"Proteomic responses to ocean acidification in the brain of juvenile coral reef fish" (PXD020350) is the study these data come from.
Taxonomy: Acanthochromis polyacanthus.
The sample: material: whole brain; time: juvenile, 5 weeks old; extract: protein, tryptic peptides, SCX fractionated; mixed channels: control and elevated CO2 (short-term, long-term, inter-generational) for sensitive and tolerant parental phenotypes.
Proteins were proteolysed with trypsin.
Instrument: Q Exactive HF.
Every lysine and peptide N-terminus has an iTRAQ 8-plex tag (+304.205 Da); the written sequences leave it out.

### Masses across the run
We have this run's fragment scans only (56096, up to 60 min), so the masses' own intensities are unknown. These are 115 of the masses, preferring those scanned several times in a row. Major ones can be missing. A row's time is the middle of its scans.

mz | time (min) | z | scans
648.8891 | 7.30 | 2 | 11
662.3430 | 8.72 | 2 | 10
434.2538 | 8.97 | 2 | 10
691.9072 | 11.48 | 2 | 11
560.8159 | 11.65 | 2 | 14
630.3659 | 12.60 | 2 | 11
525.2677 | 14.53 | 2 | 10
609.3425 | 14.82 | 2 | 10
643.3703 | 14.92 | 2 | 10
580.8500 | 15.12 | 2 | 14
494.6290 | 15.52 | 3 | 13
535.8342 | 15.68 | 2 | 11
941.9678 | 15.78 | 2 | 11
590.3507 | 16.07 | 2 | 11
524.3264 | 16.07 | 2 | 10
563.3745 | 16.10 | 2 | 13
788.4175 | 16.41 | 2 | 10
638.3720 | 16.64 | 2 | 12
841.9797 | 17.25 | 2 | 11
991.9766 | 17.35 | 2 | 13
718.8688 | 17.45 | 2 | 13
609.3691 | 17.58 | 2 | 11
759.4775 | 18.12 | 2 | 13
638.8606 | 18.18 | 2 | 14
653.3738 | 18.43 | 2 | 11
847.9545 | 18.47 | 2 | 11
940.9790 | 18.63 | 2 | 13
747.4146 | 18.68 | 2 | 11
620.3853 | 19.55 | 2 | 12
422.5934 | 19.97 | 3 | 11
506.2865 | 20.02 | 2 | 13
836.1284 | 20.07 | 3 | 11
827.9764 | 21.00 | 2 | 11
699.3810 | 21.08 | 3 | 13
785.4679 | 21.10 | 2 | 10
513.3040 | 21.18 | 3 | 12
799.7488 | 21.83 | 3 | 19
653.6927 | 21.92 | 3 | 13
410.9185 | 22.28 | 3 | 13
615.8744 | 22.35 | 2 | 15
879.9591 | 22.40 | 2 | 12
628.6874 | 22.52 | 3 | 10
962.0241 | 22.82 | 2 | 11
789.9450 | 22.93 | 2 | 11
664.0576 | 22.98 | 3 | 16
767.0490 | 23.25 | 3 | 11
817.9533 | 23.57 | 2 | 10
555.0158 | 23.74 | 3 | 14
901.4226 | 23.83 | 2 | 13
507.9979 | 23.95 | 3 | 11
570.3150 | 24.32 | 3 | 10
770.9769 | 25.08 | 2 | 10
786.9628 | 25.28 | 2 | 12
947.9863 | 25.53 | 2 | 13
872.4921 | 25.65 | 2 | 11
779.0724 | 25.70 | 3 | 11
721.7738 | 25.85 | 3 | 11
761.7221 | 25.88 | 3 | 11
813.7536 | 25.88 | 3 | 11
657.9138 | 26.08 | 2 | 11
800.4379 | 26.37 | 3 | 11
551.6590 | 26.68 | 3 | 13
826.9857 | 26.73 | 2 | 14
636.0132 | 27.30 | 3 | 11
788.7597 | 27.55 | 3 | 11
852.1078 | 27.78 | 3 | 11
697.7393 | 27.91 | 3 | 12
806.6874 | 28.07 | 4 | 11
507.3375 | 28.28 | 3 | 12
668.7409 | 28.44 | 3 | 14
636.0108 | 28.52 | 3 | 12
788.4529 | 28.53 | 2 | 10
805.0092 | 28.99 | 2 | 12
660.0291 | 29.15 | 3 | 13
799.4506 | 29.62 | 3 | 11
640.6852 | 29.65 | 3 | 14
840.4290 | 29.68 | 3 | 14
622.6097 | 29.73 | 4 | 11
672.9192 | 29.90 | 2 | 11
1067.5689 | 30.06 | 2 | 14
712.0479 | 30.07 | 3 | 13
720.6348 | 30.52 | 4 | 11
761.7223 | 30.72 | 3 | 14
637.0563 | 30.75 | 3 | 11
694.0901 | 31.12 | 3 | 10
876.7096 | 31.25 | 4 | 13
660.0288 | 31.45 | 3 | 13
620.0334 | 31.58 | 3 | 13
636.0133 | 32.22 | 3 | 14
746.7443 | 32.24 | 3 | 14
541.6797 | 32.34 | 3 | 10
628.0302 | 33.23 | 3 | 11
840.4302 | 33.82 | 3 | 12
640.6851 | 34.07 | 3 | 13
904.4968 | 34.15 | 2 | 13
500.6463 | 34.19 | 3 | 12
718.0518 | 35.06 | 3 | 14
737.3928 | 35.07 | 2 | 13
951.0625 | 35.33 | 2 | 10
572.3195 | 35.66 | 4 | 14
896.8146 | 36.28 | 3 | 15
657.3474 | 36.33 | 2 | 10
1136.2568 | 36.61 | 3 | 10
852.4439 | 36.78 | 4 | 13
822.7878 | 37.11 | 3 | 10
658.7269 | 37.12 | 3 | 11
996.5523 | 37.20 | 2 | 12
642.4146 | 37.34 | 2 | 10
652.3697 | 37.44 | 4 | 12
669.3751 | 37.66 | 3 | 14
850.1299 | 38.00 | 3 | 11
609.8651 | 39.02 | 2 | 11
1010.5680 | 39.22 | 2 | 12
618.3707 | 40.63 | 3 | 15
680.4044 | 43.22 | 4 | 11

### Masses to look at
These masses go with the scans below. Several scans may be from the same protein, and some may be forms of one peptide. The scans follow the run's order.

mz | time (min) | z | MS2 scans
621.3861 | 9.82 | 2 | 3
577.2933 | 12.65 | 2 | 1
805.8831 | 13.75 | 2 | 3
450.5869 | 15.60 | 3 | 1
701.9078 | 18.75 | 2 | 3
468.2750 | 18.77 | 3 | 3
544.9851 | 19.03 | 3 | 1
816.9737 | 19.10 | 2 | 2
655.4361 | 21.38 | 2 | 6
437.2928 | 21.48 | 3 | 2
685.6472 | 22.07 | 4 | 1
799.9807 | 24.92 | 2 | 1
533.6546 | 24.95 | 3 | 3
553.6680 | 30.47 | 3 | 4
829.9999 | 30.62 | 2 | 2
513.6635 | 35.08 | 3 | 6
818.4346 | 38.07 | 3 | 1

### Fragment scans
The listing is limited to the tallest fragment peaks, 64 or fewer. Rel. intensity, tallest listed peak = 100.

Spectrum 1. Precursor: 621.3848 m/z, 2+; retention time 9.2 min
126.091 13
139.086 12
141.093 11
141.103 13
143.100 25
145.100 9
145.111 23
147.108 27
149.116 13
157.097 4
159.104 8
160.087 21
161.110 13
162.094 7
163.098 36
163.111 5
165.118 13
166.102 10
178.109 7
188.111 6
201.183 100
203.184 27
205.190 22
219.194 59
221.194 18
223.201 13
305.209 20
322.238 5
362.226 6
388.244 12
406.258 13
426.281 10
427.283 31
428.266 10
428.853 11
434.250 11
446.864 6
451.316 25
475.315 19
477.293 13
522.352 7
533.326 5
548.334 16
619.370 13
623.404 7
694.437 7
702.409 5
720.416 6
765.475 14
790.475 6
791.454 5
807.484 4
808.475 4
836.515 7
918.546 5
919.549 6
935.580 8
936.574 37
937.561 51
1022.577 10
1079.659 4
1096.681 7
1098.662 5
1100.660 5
Top hit: TAAATAK (probable)
Source protein: NADH dehydrogenase [ubiquinone] 1 alpha subcomplex subunit 6 (A0A3Q1EJH0)
Peak labels: 451.316 -> y1, 522.352 -> y2, 623.404 -> y3, 694.437 -> y4, 765.475 -> y5, 836.515 -> y6, 406.258 -> b1, 477.293 -> b2, 548.334 -> b3, 619.370 -> b4, 720.416 -> b5, 791.454 -> b6, 702.409 -> b5-H2O, 305.209 -> whole tag

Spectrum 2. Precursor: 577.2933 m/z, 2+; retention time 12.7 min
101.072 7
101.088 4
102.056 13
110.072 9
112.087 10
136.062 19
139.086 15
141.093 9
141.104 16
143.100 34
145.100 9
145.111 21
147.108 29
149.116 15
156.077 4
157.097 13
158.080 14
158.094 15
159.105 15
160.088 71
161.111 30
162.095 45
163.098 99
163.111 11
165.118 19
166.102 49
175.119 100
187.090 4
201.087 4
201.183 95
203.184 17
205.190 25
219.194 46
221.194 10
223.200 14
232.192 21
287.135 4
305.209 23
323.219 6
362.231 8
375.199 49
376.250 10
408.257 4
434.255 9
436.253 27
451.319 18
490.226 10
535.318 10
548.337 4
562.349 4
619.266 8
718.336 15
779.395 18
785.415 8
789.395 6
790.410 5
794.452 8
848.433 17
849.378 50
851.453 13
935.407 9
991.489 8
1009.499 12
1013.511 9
Top hit: MVEDAER (secure)
Source protein: Cystathionine beta-synthase (A0A3Q1EQ05)
Peak labels: 175.119 -> y1, 375.199 -> y3, 490.226 -> y4, 619.266 -> y5, 718.336 -> y6, 436.253 -> b1, 535.318 -> b2, 779.395 -> b4, 158.094 -> y1-NH3, 287.135 -> y2-NH3, 408.257 -> a1, 102.056 -> imm E, 112.087 -> imm R-NH3

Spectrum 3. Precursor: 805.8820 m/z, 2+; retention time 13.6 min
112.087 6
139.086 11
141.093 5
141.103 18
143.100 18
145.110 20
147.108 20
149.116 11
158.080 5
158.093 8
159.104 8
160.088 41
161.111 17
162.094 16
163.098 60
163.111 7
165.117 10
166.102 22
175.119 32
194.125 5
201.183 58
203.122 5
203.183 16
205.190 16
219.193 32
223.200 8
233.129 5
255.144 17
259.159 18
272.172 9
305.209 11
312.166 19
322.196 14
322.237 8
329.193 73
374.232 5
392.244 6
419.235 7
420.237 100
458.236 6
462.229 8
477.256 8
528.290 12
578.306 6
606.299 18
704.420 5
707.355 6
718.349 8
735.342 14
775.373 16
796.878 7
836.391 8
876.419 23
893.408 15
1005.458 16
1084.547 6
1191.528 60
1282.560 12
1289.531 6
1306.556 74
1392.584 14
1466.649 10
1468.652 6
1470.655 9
Top hit: DGEETGPYEGPR (secure)
Source protein: Protein disulfide-isomerase (A0A3Q1H9U4)
Peak labels: 175.119 -> y1, 272.172 -> y2, 329.193 -> y3, 458.236 -> y4, 718.349 -> y6, 775.373 -> y7, 876.419 -> y8, 1005.458 -> y9, 1191.528 -> y11, 420.237 -> b1, 477.256 -> b2, 606.299 -> b3, 735.342 -> b4, 836.391 -> b5, 893.408 -> b6, 1282.560 -> b9, 158.093 -> y1-NH3, 255.144 -> y2-NH3, 312.166 -> y3-NH3, 392.244 -> a1, 578.306 -> a3, 796.878 -> prec-H2O++, 112.087 -> imm R-NH3, 305.209 -> whole tag

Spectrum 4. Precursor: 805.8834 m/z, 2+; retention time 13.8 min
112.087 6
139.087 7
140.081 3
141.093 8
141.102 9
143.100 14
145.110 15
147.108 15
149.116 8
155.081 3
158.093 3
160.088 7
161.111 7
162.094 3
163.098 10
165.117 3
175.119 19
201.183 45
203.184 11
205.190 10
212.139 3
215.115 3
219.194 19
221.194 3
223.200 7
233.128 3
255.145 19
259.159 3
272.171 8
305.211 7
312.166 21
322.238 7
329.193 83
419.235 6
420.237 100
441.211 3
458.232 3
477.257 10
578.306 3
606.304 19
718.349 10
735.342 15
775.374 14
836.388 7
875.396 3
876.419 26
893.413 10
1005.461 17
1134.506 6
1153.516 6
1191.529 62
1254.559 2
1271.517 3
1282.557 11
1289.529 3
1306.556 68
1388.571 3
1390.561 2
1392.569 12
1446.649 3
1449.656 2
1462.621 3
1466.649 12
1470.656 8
The same precursor as scan 3 and at about the same time. Recurring here: that scan's y2, y3, y4, y6, y7, y8, y9 and y11.
Top hit: DGEETGPYEGPR (secure)
Source protein: Protein disulfide-isomerase (A0A3Q1H9U4)
Peak labels: 175.119 -> y1, 272.171 -> y2, 329.193 -> y3, 458.232 -> y4, 718.349 -> y6, 775.374 -> y7, 876.419 -> y8, 1005.461 -> y9, 1134.506 -> y10, 1191.529 -> y11, 420.237 -> b1, 477.257 -> b2, 606.304 -> b3, 735.342 -> b4, 836.388 -> b5, 893.413 -> b6, 1153.516 -> b8, 1282.557 -> b9, 158.093 -> y1-NH3, 255.145 -> y2-NH3, 312.166 -> y3-NH3, 441.211 -> y4-NH3, 875.396 -> b6-H2O, 578.306 -> a3, 155.081 -> int GP, 112.087 -> imm R-NH3, 305.211 -> whole tag

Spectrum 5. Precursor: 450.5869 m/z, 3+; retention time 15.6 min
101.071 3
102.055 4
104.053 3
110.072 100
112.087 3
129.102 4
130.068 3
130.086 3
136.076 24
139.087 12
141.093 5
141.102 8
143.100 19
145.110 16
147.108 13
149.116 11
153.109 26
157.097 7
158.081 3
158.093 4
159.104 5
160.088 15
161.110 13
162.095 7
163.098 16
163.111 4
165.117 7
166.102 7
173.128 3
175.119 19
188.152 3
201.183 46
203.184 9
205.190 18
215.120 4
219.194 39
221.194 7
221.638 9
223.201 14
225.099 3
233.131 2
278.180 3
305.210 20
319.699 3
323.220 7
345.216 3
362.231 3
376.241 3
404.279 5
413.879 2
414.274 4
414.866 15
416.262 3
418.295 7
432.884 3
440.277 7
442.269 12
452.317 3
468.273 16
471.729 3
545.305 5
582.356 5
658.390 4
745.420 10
Top hit: YHSLEQLR (secure)
Source protein: Serine/threonine-protein phosphatase CPPED1 (A0A3Q1FCN2)
Peak labels: 175.119 -> y1, 416.262 -> y3, 545.305 -> y4, 658.390 -> y5, 745.420 -> y6, 468.273 -> b1, 158.093 -> y1-NH3, 440.277 -> a1, 101.071 -> imm Q, 102.055 -> imm E, 110.072 -> imm H, 112.087 -> imm R-NH3, 136.076 -> imm Y, 305.210 -> whole tag

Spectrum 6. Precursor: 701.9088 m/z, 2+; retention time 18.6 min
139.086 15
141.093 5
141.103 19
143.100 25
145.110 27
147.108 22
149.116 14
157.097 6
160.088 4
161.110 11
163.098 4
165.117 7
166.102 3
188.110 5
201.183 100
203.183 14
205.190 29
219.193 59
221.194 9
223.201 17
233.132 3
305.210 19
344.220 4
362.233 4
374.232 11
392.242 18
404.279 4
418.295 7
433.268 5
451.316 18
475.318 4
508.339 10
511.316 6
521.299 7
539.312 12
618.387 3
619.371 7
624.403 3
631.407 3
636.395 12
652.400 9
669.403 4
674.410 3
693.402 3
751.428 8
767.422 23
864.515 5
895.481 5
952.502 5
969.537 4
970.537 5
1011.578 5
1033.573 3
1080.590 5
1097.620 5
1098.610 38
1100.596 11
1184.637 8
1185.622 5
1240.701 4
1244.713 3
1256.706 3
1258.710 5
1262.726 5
Top hit: SFLDQGK (secure)
Source protein: Protein disulfide-isomerase (A0A3Q1H9U4)
Peak labels: 451.316 -> y1, 508.339 -> y2, 636.395 -> y3, 751.428 -> y4, 864.515 -> y5, 1011.578 -> y6, 392.242 -> b1, 539.312 -> b2, 652.400 -> b3, 767.422 -> b4, 895.481 -> b5, 952.502 -> b6, 618.387 -> y3-H2O, 619.371 -> y3-NH3, 521.299 -> b2-H2O, 511.316 -> a2, 624.403 -> a3, 693.402 -> prec-NH3++, 305.210 -> whole tag

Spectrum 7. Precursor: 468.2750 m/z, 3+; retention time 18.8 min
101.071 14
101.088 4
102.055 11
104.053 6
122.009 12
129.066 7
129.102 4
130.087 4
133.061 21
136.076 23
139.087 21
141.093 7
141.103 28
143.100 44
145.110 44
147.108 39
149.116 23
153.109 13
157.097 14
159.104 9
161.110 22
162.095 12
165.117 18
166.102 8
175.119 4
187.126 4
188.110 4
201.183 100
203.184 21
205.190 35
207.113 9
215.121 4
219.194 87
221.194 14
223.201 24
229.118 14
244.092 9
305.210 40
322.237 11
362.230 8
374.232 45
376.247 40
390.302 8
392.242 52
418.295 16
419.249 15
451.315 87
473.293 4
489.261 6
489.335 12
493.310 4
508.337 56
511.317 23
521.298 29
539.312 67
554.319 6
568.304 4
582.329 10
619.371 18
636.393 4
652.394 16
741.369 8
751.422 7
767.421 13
The same neutral mass as scan 6, in a different charge state and at about the same time. Shared peaks include that scan's b1, b2, b3, b4, y1, y2, y3 and y4.
Top hit: SFLDQGK (secure)
Source protein: Protein disulfide-isomerase (A0A3Q1H9U4)
Peak labels: 451.315 -> y1, 508.337 -> y2, 636.393 -> y3, 751.422 -> y4, 392.242 -> b1, 539.312 -> b2, 652.394 -> b3, 767.421 -> b4, 619.371 -> y3-NH3, 521.298 -> b2-H2O, 511.317 -> a2, 101.071 -> imm Q, 305.210 -> whole tag

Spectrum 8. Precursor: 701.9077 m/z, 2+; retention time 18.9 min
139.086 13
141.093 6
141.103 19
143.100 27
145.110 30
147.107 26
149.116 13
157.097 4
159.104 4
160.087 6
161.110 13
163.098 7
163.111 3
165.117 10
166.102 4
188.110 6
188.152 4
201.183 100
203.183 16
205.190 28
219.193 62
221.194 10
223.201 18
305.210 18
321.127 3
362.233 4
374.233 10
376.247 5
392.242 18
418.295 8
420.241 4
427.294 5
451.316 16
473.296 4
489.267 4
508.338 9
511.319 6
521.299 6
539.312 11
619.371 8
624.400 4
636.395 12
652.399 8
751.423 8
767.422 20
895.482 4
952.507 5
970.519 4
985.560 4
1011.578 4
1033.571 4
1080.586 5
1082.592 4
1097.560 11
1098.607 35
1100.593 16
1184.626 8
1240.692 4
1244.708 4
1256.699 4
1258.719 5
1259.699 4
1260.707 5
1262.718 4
Same precursor as scan 6 and at about the same time. The peaks in common include that scan's b4, b5, b6, y1, y2, y3, y4 and y6.
Top hit: SFLDQGK (secure)
Source protein: Protein disulfide-isomerase (A0A3Q1H9U4)
Peak labels: 451.316 -> y1, 508.338 -> y2, 636.395 -> y3, 751.423 -> y4, 1011.578 -> y6, 392.242 -> b1, 539.312 -> b2, 652.399 -> b3, 767.422 -> b4, 895.482 -> b5, 952.507 -> b6, 619.371 -> y3-NH3, 521.299 -> b2-H2O, 511.319 -> a2, 624.400 -> a3, 305.210 -> whole tag

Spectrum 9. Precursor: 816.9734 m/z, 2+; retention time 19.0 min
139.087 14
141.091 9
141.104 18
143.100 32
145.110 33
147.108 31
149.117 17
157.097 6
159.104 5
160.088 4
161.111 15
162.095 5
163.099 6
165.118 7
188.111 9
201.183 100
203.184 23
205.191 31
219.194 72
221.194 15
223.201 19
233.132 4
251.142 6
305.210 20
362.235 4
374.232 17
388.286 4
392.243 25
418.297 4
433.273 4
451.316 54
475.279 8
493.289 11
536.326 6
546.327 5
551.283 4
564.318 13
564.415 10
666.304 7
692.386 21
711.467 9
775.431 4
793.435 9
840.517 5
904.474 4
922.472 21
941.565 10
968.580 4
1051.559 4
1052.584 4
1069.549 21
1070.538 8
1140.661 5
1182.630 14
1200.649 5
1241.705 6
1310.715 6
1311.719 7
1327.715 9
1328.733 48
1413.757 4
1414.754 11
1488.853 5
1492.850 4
Top hit: STAQTEFLK (secure)
Source protein: Protein disulfide-isomerase (A0A3Q1H9U4)
Peak labels: 451.316 -> y1, 711.467 -> y3, 840.517 -> y4, 941.565 -> y5, 1140.661 -> y7, 1241.705 -> y8, 392.243 -> b1, 493.289 -> b2, 692.386 -> b4, 793.435 -> b5, 922.472 -> b6, 1069.549 -> b7, 1182.630 -> b8, 1052.584 -> y6-NH3, 475.279 -> b2-H2O, 546.327 -> b3-H2O, 775.431 -> b5-H2O, 904.474 -> b6-H2O, 536.326 -> a3, 305.210 -> whole tag

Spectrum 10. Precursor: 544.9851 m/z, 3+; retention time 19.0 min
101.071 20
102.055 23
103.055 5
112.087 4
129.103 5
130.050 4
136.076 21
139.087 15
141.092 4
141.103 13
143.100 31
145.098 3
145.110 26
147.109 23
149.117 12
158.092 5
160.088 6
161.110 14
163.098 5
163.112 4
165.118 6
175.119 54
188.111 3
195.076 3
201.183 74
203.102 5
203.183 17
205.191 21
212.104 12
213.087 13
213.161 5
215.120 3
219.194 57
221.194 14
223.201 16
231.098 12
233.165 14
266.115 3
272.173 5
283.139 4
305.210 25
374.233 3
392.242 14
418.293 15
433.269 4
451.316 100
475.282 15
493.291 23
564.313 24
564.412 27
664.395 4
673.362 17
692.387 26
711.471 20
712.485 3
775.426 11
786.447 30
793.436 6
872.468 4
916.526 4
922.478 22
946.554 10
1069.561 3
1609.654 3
Same neutral mass as scan 9, in a different charge state and at about the same time. Recurring here: scan 9's b1, b2, b4, b5, b6, b7, y1 and y3.
Top hit: STAQTEFLK (secure)
Source protein: Protein disulfide-isomerase (A0A3Q1H9U4)
Peak labels: 451.316 -> y1, 564.412 -> y2, 711.471 -> y3, 392.242 -> b1, 493.291 -> b2, 692.387 -> b4, 793.436 -> b5, 922.478 -> b6, 1069.561 -> b7, 475.282 -> b2-H2O, 775.426 -> b5-H2O, 664.395 -> a4, 101.071 -> imm Q, 102.055 -> imm E, 305.210 -> whole tag

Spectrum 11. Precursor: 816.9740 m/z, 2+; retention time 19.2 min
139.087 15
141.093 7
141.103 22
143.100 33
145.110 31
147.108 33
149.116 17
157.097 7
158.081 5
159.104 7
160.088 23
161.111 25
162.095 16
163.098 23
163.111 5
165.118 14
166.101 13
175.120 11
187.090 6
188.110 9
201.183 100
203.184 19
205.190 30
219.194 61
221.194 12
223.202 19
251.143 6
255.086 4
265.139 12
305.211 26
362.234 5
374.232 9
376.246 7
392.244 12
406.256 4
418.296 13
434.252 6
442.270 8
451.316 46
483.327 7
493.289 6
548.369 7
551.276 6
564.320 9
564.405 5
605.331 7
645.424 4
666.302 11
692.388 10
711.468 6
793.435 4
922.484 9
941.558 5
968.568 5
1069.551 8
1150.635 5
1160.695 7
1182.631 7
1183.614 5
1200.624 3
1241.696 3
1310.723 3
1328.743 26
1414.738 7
Same neutral mass as scan 10, at another charge and at about the same time. The peaks in common include scan 10's b2, b4, b5, b6, b7, y1, y2 and y3.
Top hit: STAQTEFLK (probable)
Source protein: Protein disulfide-isomerase (A0A3Q1H9U4)
Peak labels: 451.316 -> y1, 564.405 -> y2, 711.468 -> y3, 941.558 -> y5, 1241.696 -> y8, 392.244 -> b1, 493.289 -> b2, 564.320 -> b3, 692.388 -> b4, 793.435 -> b5, 922.484 -> b6, 1069.551 -> b7, 1182.631 -> b8, 305.211 -> whole tag

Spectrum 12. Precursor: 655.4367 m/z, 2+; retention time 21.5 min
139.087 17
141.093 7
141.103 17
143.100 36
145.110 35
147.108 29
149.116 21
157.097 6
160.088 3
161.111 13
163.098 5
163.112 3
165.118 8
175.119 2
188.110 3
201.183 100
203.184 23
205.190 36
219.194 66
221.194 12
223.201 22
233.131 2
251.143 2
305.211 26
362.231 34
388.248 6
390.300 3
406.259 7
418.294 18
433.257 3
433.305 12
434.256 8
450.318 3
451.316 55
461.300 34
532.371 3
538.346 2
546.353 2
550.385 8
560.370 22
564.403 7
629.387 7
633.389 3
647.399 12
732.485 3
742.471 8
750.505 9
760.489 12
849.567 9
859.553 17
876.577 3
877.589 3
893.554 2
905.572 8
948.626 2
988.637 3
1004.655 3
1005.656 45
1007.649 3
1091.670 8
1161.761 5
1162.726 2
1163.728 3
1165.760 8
Top hit: GVVSLVK (secure)
Source protein: Protein disulfide-isomerase (A0A3Q1H9U4)
Peak labels: 451.316 -> y1, 550.385 -> y2, 750.505 -> y4, 849.567 -> y5, 948.626 -> y6, 362.231 -> b1, 461.300 -> b2, 560.370 -> b3, 647.399 -> b4, 760.489 -> b5, 859.553 -> b6, 732.485 -> y4-H2O, 629.387 -> b4-H2O, 742.471 -> b5-H2O, 433.305 -> a2, 532.371 -> a3, 305.211 -> whole tag

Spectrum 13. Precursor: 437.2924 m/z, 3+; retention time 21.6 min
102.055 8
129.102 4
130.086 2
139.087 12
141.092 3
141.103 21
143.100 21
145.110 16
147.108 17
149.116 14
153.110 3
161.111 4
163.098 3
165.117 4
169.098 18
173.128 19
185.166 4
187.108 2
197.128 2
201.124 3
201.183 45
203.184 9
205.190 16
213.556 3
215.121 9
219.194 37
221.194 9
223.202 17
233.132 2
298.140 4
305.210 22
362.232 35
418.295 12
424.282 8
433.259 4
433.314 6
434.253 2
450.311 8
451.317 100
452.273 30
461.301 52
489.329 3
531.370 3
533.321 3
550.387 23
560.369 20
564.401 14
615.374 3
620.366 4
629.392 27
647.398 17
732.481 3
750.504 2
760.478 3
Same neutral mass as scan 12, at another charge and at about the same time. Shared peaks include that scan's b1, b2, b3, b4, b5, y1, y2 and y4.
Top hit: GVVSLVK (secure)
Source protein: Protein disulfide-isomerase (A0A3Q1H9U4)
Peak labels: 451.317 -> y1, 550.387 -> y2, 750.504 -> y4, 362.232 -> b1, 461.301 -> b2, 560.369 -> b3, 647.398 -> b4, 760.478 -> b5, 732.481 -> y4-H2O, 629.392 -> b4-H2O, 433.314 -> a2, 305.210 -> whole tag

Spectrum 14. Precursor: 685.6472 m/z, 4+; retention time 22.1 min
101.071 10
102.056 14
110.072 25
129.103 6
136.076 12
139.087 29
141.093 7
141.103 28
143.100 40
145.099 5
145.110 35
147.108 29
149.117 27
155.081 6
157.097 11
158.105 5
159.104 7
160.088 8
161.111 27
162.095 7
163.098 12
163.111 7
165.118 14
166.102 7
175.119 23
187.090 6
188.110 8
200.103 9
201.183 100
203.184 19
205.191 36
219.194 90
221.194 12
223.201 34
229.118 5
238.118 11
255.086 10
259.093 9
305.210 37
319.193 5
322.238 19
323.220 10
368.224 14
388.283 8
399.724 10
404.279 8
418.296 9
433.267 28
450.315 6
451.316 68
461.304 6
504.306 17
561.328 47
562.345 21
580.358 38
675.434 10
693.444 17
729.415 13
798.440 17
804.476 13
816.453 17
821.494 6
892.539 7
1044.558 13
Top hit: QAGPASVELKEEAQLEK (secure)
Source protein: Protein disulfide-isomerase (A0A3Q1H9U4)
Peak labels: 451.316 -> y1, 580.358 -> y2, 693.444 -> y3, 821.494 -> y4, 892.539 -> y5, 433.267 -> b1, 504.306 -> b2, 561.328 -> b3, 729.415 -> b5, 816.453 -> b6, 1044.558 -> b8, 562.345 -> y2-H2O, 675.434 -> y3-H2O, 804.476 -> y4-NH3, 798.440 -> b6-H2O, 101.071 -> imm Q, 102.056 -> imm E, 305.210 -> whole tag

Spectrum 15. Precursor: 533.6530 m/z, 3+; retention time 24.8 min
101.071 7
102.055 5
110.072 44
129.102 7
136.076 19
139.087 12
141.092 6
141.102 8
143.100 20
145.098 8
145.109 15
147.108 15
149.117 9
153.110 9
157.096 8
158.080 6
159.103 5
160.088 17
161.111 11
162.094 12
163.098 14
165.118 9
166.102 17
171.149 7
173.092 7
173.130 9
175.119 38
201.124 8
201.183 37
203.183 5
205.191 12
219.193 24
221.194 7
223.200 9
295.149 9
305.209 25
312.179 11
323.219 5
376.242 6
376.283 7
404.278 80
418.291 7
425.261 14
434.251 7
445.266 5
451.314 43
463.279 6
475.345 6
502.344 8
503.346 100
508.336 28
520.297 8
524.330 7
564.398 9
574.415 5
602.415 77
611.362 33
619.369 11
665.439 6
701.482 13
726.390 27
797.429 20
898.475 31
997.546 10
Top hit: VVVVTADSVIHR (secure)
Source protein: Serine/threonine-protein phosphatase CPPED1 (A0A3Q1FCN2)
Peak labels: 175.119 -> y1, 312.179 -> y2, 425.261 -> y3, 524.330 -> y4, 611.362 -> y5, 726.390 -> y6, 797.429 -> y7, 898.475 -> y8, 997.546 -> y9, 404.278 -> b1, 503.346 -> b2, 602.415 -> b3, 701.482 -> b4, 295.149 -> y2-NH3, 376.283 -> a1, 475.345 -> a2, 574.415 -> a3, 145.098 -> int TA-CO, 173.092 -> int TA, 173.130 -> int VT-CO, 201.124 -> int VT, 110.072 -> imm H

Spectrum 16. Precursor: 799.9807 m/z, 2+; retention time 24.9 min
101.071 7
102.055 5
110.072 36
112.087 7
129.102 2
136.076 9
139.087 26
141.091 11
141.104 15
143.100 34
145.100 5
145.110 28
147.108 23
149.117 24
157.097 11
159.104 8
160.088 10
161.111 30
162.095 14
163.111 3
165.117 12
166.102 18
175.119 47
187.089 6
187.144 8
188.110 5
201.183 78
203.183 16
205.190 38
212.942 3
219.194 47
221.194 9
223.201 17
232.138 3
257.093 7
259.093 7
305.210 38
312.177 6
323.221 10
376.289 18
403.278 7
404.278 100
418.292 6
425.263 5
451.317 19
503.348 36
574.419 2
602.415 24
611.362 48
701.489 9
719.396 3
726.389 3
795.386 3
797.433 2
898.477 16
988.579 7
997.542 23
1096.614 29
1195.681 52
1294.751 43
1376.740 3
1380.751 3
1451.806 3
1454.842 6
Same neutral mass as scan 15, at another charge and at about the same time. Recurring here: that scan's y1, y2, y3, y5, y6, y7, y8 and y9.
Top hit: VVVVTADSVIHR (secure)
Source protein: Serine/threonine-protein phosphatase CPPED1 (A0A3Q1FCN2)
Peak labels: 175.119 -> y1, 312.177 -> y2, 425.263 -> y3, 611.362 -> y5, 726.389 -> y6, 797.433 -> y7, 898.477 -> y8, 997.542 -> y9, 1096.614 -> y10, 1195.681 -> y11, 404.278 -> b1, 503.348 -> b2, 602.415 -> b3, 701.489 -> b4, 376.289 -> a1, 574.419 -> a3, 110.072 -> imm H, 112.087 -> imm R-NH3, 305.210 -> whole tag

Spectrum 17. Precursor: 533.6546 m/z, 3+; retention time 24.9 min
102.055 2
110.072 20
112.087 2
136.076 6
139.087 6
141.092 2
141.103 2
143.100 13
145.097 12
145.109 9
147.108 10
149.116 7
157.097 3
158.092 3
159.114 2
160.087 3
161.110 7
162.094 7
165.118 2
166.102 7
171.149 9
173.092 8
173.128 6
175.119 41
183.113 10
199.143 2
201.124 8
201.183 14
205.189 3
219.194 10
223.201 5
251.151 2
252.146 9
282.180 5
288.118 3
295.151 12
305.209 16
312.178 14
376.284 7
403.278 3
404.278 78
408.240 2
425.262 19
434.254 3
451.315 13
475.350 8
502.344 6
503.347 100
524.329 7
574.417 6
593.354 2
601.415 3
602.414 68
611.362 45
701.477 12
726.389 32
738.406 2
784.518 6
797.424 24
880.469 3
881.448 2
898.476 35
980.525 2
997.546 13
Same precursor as scan 15 and at about the same time. The peaks in common include that scan's y2, y3, y4, y5, y6, y7, y8 and y9.
Top hit: VVVVTADSVIHR (secure)
Source protein: Serine/threonine-protein phosphatase CPPED1 (A0A3Q1FCN2)
Peak labels: 175.119 -> y1, 312.178 -> y2, 425.262 -> y3, 524.329 -> y4, 611.362 -> y5, 726.389 -> y6, 797.424 -> y7, 898.476 -> y8, 997.546 -> y9, 404.278 -> b1, 503.347 -> b2, 602.414 -> b3, 701.477 -> b4, 158.092 -> y1-NH3, 295.151 -> y2-NH3, 408.240 -> y3-NH3, 593.354 -> y5-H2O, 880.469 -> y8-H2O, 881.448 -> y8-NH3, 980.525 -> y9-NH3, 784.518 -> b5-H2O, 376.284 -> a1, 475.350 -> a2, 574.417 -> a3, 145.097 -> int TA-CO, 171.149 -> int VV-CO, 173.092 -> int TA, 173.128 -> int VT-CO, 183.113 -> int VT-H2O, 199.143 -> int VV, 201.124 -> int VT, 251.151 -> int IH, 288.118 -> int TAD, 110.072 -> imm H, 112.087 -> imm R-NH3

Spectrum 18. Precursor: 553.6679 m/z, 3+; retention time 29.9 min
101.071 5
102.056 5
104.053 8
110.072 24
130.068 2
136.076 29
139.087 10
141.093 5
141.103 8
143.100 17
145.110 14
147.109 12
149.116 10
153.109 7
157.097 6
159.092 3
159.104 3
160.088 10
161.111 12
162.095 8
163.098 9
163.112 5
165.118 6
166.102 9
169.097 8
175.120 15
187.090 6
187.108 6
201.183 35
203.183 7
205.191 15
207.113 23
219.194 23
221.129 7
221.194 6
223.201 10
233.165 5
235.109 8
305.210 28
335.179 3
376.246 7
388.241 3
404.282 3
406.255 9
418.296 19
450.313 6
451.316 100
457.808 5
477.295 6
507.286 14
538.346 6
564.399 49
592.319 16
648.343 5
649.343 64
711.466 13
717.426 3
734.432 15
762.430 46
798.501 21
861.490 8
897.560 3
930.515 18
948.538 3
Top hit: TADGIVSFLK (secure)
Source protein: Protein disulfide-isomerase (A0A3Q1H9U4)
Peak labels: 451.316 -> y1, 564.399 -> y2, 711.466 -> y3, 798.501 -> y4, 897.560 -> y5, 406.255 -> b1, 477.295 -> b2, 592.319 -> b3, 649.343 -> b4, 762.430 -> b5, 861.490 -> b6, 948.538 -> b7, 930.515 -> b7-H2O, 734.432 -> a5, 169.097 -> int VS-H2O, 187.108 -> int VS, 207.113 -> int SF-CO, 235.109 -> int SF, 305.210 -> whole tag

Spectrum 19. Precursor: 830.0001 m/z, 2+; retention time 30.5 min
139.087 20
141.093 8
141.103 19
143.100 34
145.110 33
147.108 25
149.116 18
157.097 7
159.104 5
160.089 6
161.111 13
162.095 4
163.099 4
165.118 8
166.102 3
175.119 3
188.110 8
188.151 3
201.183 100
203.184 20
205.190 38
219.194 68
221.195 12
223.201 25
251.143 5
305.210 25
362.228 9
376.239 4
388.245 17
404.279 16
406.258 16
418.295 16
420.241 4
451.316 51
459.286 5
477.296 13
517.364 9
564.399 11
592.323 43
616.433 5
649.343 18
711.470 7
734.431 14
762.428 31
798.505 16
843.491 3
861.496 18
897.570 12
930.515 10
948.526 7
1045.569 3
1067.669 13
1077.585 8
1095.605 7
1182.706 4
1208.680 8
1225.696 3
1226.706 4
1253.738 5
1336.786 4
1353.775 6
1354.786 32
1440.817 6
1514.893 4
Same neutral mass as scan 18, in a different charge state. Recurring here: scan 18's b5, b6, b7, y1, y2, y3, y4 and y5.
Top hit: TADGIVSFLK (secure)
Source protein: Protein disulfide-isomerase (A0A3Q1H9U4)
Peak labels: 451.316 -> y1, 564.399 -> y2, 711.470 -> y3, 798.505 -> y4, 897.570 -> y5, 1067.669 -> y7, 1182.706 -> y8, 1253.738 -> y9, 406.258 -> b1, 477.296 -> b2, 592.323 -> b3, 649.343 -> b4, 762.428 -> b5, 861.496 -> b6, 948.526 -> b7, 1095.605 -> b8, 1208.680 -> b9, 459.286 -> b2-H2O, 843.491 -> b6-H2O, 930.515 -> b7-H2O, 1077.585 -> b8-H2O, 734.431 -> a5, 305.210 -> whole tag

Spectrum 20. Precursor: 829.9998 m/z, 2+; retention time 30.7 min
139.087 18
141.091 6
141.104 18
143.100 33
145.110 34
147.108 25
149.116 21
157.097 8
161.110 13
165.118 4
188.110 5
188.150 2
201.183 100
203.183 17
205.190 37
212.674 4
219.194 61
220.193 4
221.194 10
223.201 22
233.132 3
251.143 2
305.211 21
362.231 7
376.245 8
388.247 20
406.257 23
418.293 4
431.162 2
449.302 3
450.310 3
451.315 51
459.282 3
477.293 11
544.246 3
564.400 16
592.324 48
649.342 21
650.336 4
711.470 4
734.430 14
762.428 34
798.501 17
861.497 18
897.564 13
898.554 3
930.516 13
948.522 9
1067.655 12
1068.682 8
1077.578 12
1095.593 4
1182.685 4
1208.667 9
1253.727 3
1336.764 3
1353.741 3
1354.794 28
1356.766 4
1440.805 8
The same precursor as scan 19 and at about the same time. Recurring here: scan 19's y1, y2, y3, y4, y5, y7, y8 and y9.
Top hit: TADGIVSFLK (secure)
Source protein: Protein disulfide-isomerase (A0A3Q1H9U4)
Peak labels: 451.315 -> y1, 564.400 -> y2, 711.470 -> y3, 798.501 -> y4, 897.564 -> y5, 1067.655 -> y7, 1182.685 -> y8, 1253.727 -> y9, 406.257 -> b1, 477.293 -> b2, 592.324 -> b3, 649.342 -> b4, 762.428 -> b5, 861.497 -> b6, 948.522 -> b7, 1095.593 -> b8, 1208.667 -> b9, 459.282 -> b2-H2O, 930.516 -> b7-H2O, 1077.578 -> b8-H2O, 449.302 -> a2, 734.430 -> a5, 305.211 -> whole tag

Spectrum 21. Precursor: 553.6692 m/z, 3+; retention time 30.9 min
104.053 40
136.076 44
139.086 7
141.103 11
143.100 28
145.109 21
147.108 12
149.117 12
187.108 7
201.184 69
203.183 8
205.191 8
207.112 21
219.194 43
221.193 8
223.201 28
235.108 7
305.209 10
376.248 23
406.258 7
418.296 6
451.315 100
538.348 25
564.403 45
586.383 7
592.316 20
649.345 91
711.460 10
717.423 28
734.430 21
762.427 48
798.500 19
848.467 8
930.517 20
Same neutral mass as scan 19, at another charge and at about the same time. Recurring here: that scan's b1, b3, b4, b5, y1, y2, y3 and y4.
Top hit: TADGIVSFLK (secure)
Source protein: Protein disulfide-isomerase (A0A3Q1H9U4)
Peak labels: 451.315 -> y1, 564.403 -> y2, 711.460 -> y3, 798.500 -> y4, 406.258 -> b1, 592.316 -> b3, 649.345 -> b4, 762.427 -> b5, 930.517 -> b7-H2O, 734.430 -> a5, 187.108 -> int VS, 207.112 -> int SF-CO, 235.108 -> int SF, 305.209 -> whole tag

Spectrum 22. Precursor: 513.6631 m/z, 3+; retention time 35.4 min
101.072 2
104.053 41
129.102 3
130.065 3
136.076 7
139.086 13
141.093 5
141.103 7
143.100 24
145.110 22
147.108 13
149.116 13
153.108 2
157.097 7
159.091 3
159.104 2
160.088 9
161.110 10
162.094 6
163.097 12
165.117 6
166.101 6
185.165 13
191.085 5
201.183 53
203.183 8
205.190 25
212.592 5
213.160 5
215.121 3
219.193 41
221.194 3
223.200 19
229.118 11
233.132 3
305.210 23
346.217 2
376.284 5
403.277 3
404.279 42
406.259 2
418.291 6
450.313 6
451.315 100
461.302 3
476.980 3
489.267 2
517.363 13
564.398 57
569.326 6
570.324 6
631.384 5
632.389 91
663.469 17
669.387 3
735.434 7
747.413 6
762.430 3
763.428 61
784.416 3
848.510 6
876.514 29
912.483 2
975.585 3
Top hit: VIDMLVIK (secure)
Source protein: NADH dehydrogenase [ubiquinone] 1 alpha subcomplex subunit 6 (A0A3Q1EJH0)
Peak labels: 451.315 -> y1, 564.398 -> y2, 663.469 -> y3, 404.279 -> b1, 517.363 -> b2, 632.389 -> b3, 763.428 -> b4, 876.514 -> b5, 975.585 -> b6, 376.284 -> a1, 735.434 -> a4, 185.165 -> int LV-CO, 213.160 -> int LV, 229.118 -> int ID, 104.053 -> imm M, 305.210 -> whole tag

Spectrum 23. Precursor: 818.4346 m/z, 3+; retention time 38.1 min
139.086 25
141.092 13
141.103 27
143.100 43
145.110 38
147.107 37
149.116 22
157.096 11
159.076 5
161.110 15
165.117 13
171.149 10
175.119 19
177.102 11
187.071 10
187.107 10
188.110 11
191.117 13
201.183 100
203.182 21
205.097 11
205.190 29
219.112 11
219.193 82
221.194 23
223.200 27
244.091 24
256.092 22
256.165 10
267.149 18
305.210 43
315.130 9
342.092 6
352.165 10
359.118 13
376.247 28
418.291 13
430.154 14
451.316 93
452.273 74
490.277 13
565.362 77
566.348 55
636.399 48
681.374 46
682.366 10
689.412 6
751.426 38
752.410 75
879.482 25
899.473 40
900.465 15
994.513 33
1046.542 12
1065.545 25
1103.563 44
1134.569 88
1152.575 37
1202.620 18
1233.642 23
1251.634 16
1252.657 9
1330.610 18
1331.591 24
Top hit: FIADQDASVVGFFADDK (secure)
Source protein: Protein disulfide-isomerase (A0A3Q1H9U4)
Peak labels: 451.316 -> y1, 566.348 -> y2, 681.374 -> y3, 752.410 -> y4, 899.473 -> y5, 1046.542 -> y6, 1103.563 -> y7, 1202.620 -> y8, 452.273 -> b1, 565.362 -> b2, 636.399 -> b3, 751.426 -> b4, 879.482 -> b5, 994.513 -> b6, 1065.545 -> b7, 1152.575 -> b8, 1251.634 -> b9, 1134.569 -> b8-H2O, 1233.642 -> b9-H2O, 157.096 -> int VG, 159.076 -> int AS, 177.102 -> int GF-CO, 187.071 -> int AD, 187.107 -> int SV, 191.117 -> int FA-CO, 205.097 -> int GF, 219.112 -> int FA, 244.091 -> int DQ, 256.165 -> int VVG, 315.130 -> int ADQ, 352.165 -> int GFF, 359.118 -> int DQD, 430.154 -> int ADQD, 305.210 -> whole tag

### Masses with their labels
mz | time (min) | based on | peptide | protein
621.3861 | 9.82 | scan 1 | TAAATAK | NADH dehydrogenase [ubiquinone] 1 alpha subcomplex subunit 6 (A0A3Q1EJH0)
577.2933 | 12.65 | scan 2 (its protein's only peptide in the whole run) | MVEDAER | Cystathionine beta-synthase (A0A3Q1EQ05) (rests on one peptide)
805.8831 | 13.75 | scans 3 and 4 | DGEETGPYEGPR | Protein disulfide-isomerase (A0A3Q1H9U4)
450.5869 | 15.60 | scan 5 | YHSLEQLR | Serine/threonine-protein phosphatase CPPED1 (A0A3Q1FCN2)
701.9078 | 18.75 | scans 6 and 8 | SFLDQGK | Protein disulfide-isomerase (A0A3Q1H9U4)
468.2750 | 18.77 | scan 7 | SFLDQGK | Protein disulfide-isomerase (A0A3Q1H9U4)
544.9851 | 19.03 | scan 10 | STAQTEFLK | Protein disulfide-isomerase (A0A3Q1H9U4)
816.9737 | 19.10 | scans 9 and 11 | STAQTEFLK | Protein disulfide-isomerase (A0A3Q1H9U4)
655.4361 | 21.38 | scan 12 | GVVSLVK | Protein disulfide-isomerase (A0A3Q1H9U4)
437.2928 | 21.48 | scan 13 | GVVSLVK | Protein disulfide-isomerase (A0A3Q1H9U4)
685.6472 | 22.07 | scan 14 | QAGPASVELKEEAQLEK | Protein disulfide-isomerase (A0A3Q1H9U4)
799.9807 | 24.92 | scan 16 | VVVVTADSVIHR | Serine/threonine-protein phosphatase CPPED1 (A0A3Q1FCN2)
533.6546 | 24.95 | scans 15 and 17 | VVVVTADSVIHR | Serine/threonine-protein phosphatase CPPED1 (A0A3Q1FCN2)
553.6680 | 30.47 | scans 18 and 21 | TADGIVSFLK | Protein disulfide-isomerase (A0A3Q1H9U4)
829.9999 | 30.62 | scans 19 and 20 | TADGIVSFLK | Protein disulfide-isomerase (A0A3Q1H9U4)
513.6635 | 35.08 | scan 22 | VIDMLVIK | NADH dehydrogenase [ubiquinone] 1 alpha subcomplex subunit 6 (A0A3Q1EJH0)
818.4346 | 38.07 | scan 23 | FIADQDASVVGFFADDK | Protein disulfide-isomerase (A0A3Q1H9U4)

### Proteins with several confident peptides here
- Scans 1 and 22: 2 peptides of NADH dehydrogenase [ubiquinone] 1 alpha subcomplex subunit 6 (A0A3Q1EJH0). These scans cover residues 9-15 and 78-85 of its 128 residues.
- Scans 3, 4, 6, 7, 8, 9, 10, 11, 12, 13, 14, 18, 19, 20, 21 and 23: 7 peptides of Protein disulfide-isomerase (A0A3Q1H9U4). These scans cover residues 57-63, 89-110, 112-154 and 270-276 of its 488 residues.
- Scans 5, 15, 16 and 17: 2 peptides of Serine/threonine-protein phosphatase CPPED1 (A0A3Q1FCN2). These scans cover residues 280-299 of its 313 residues.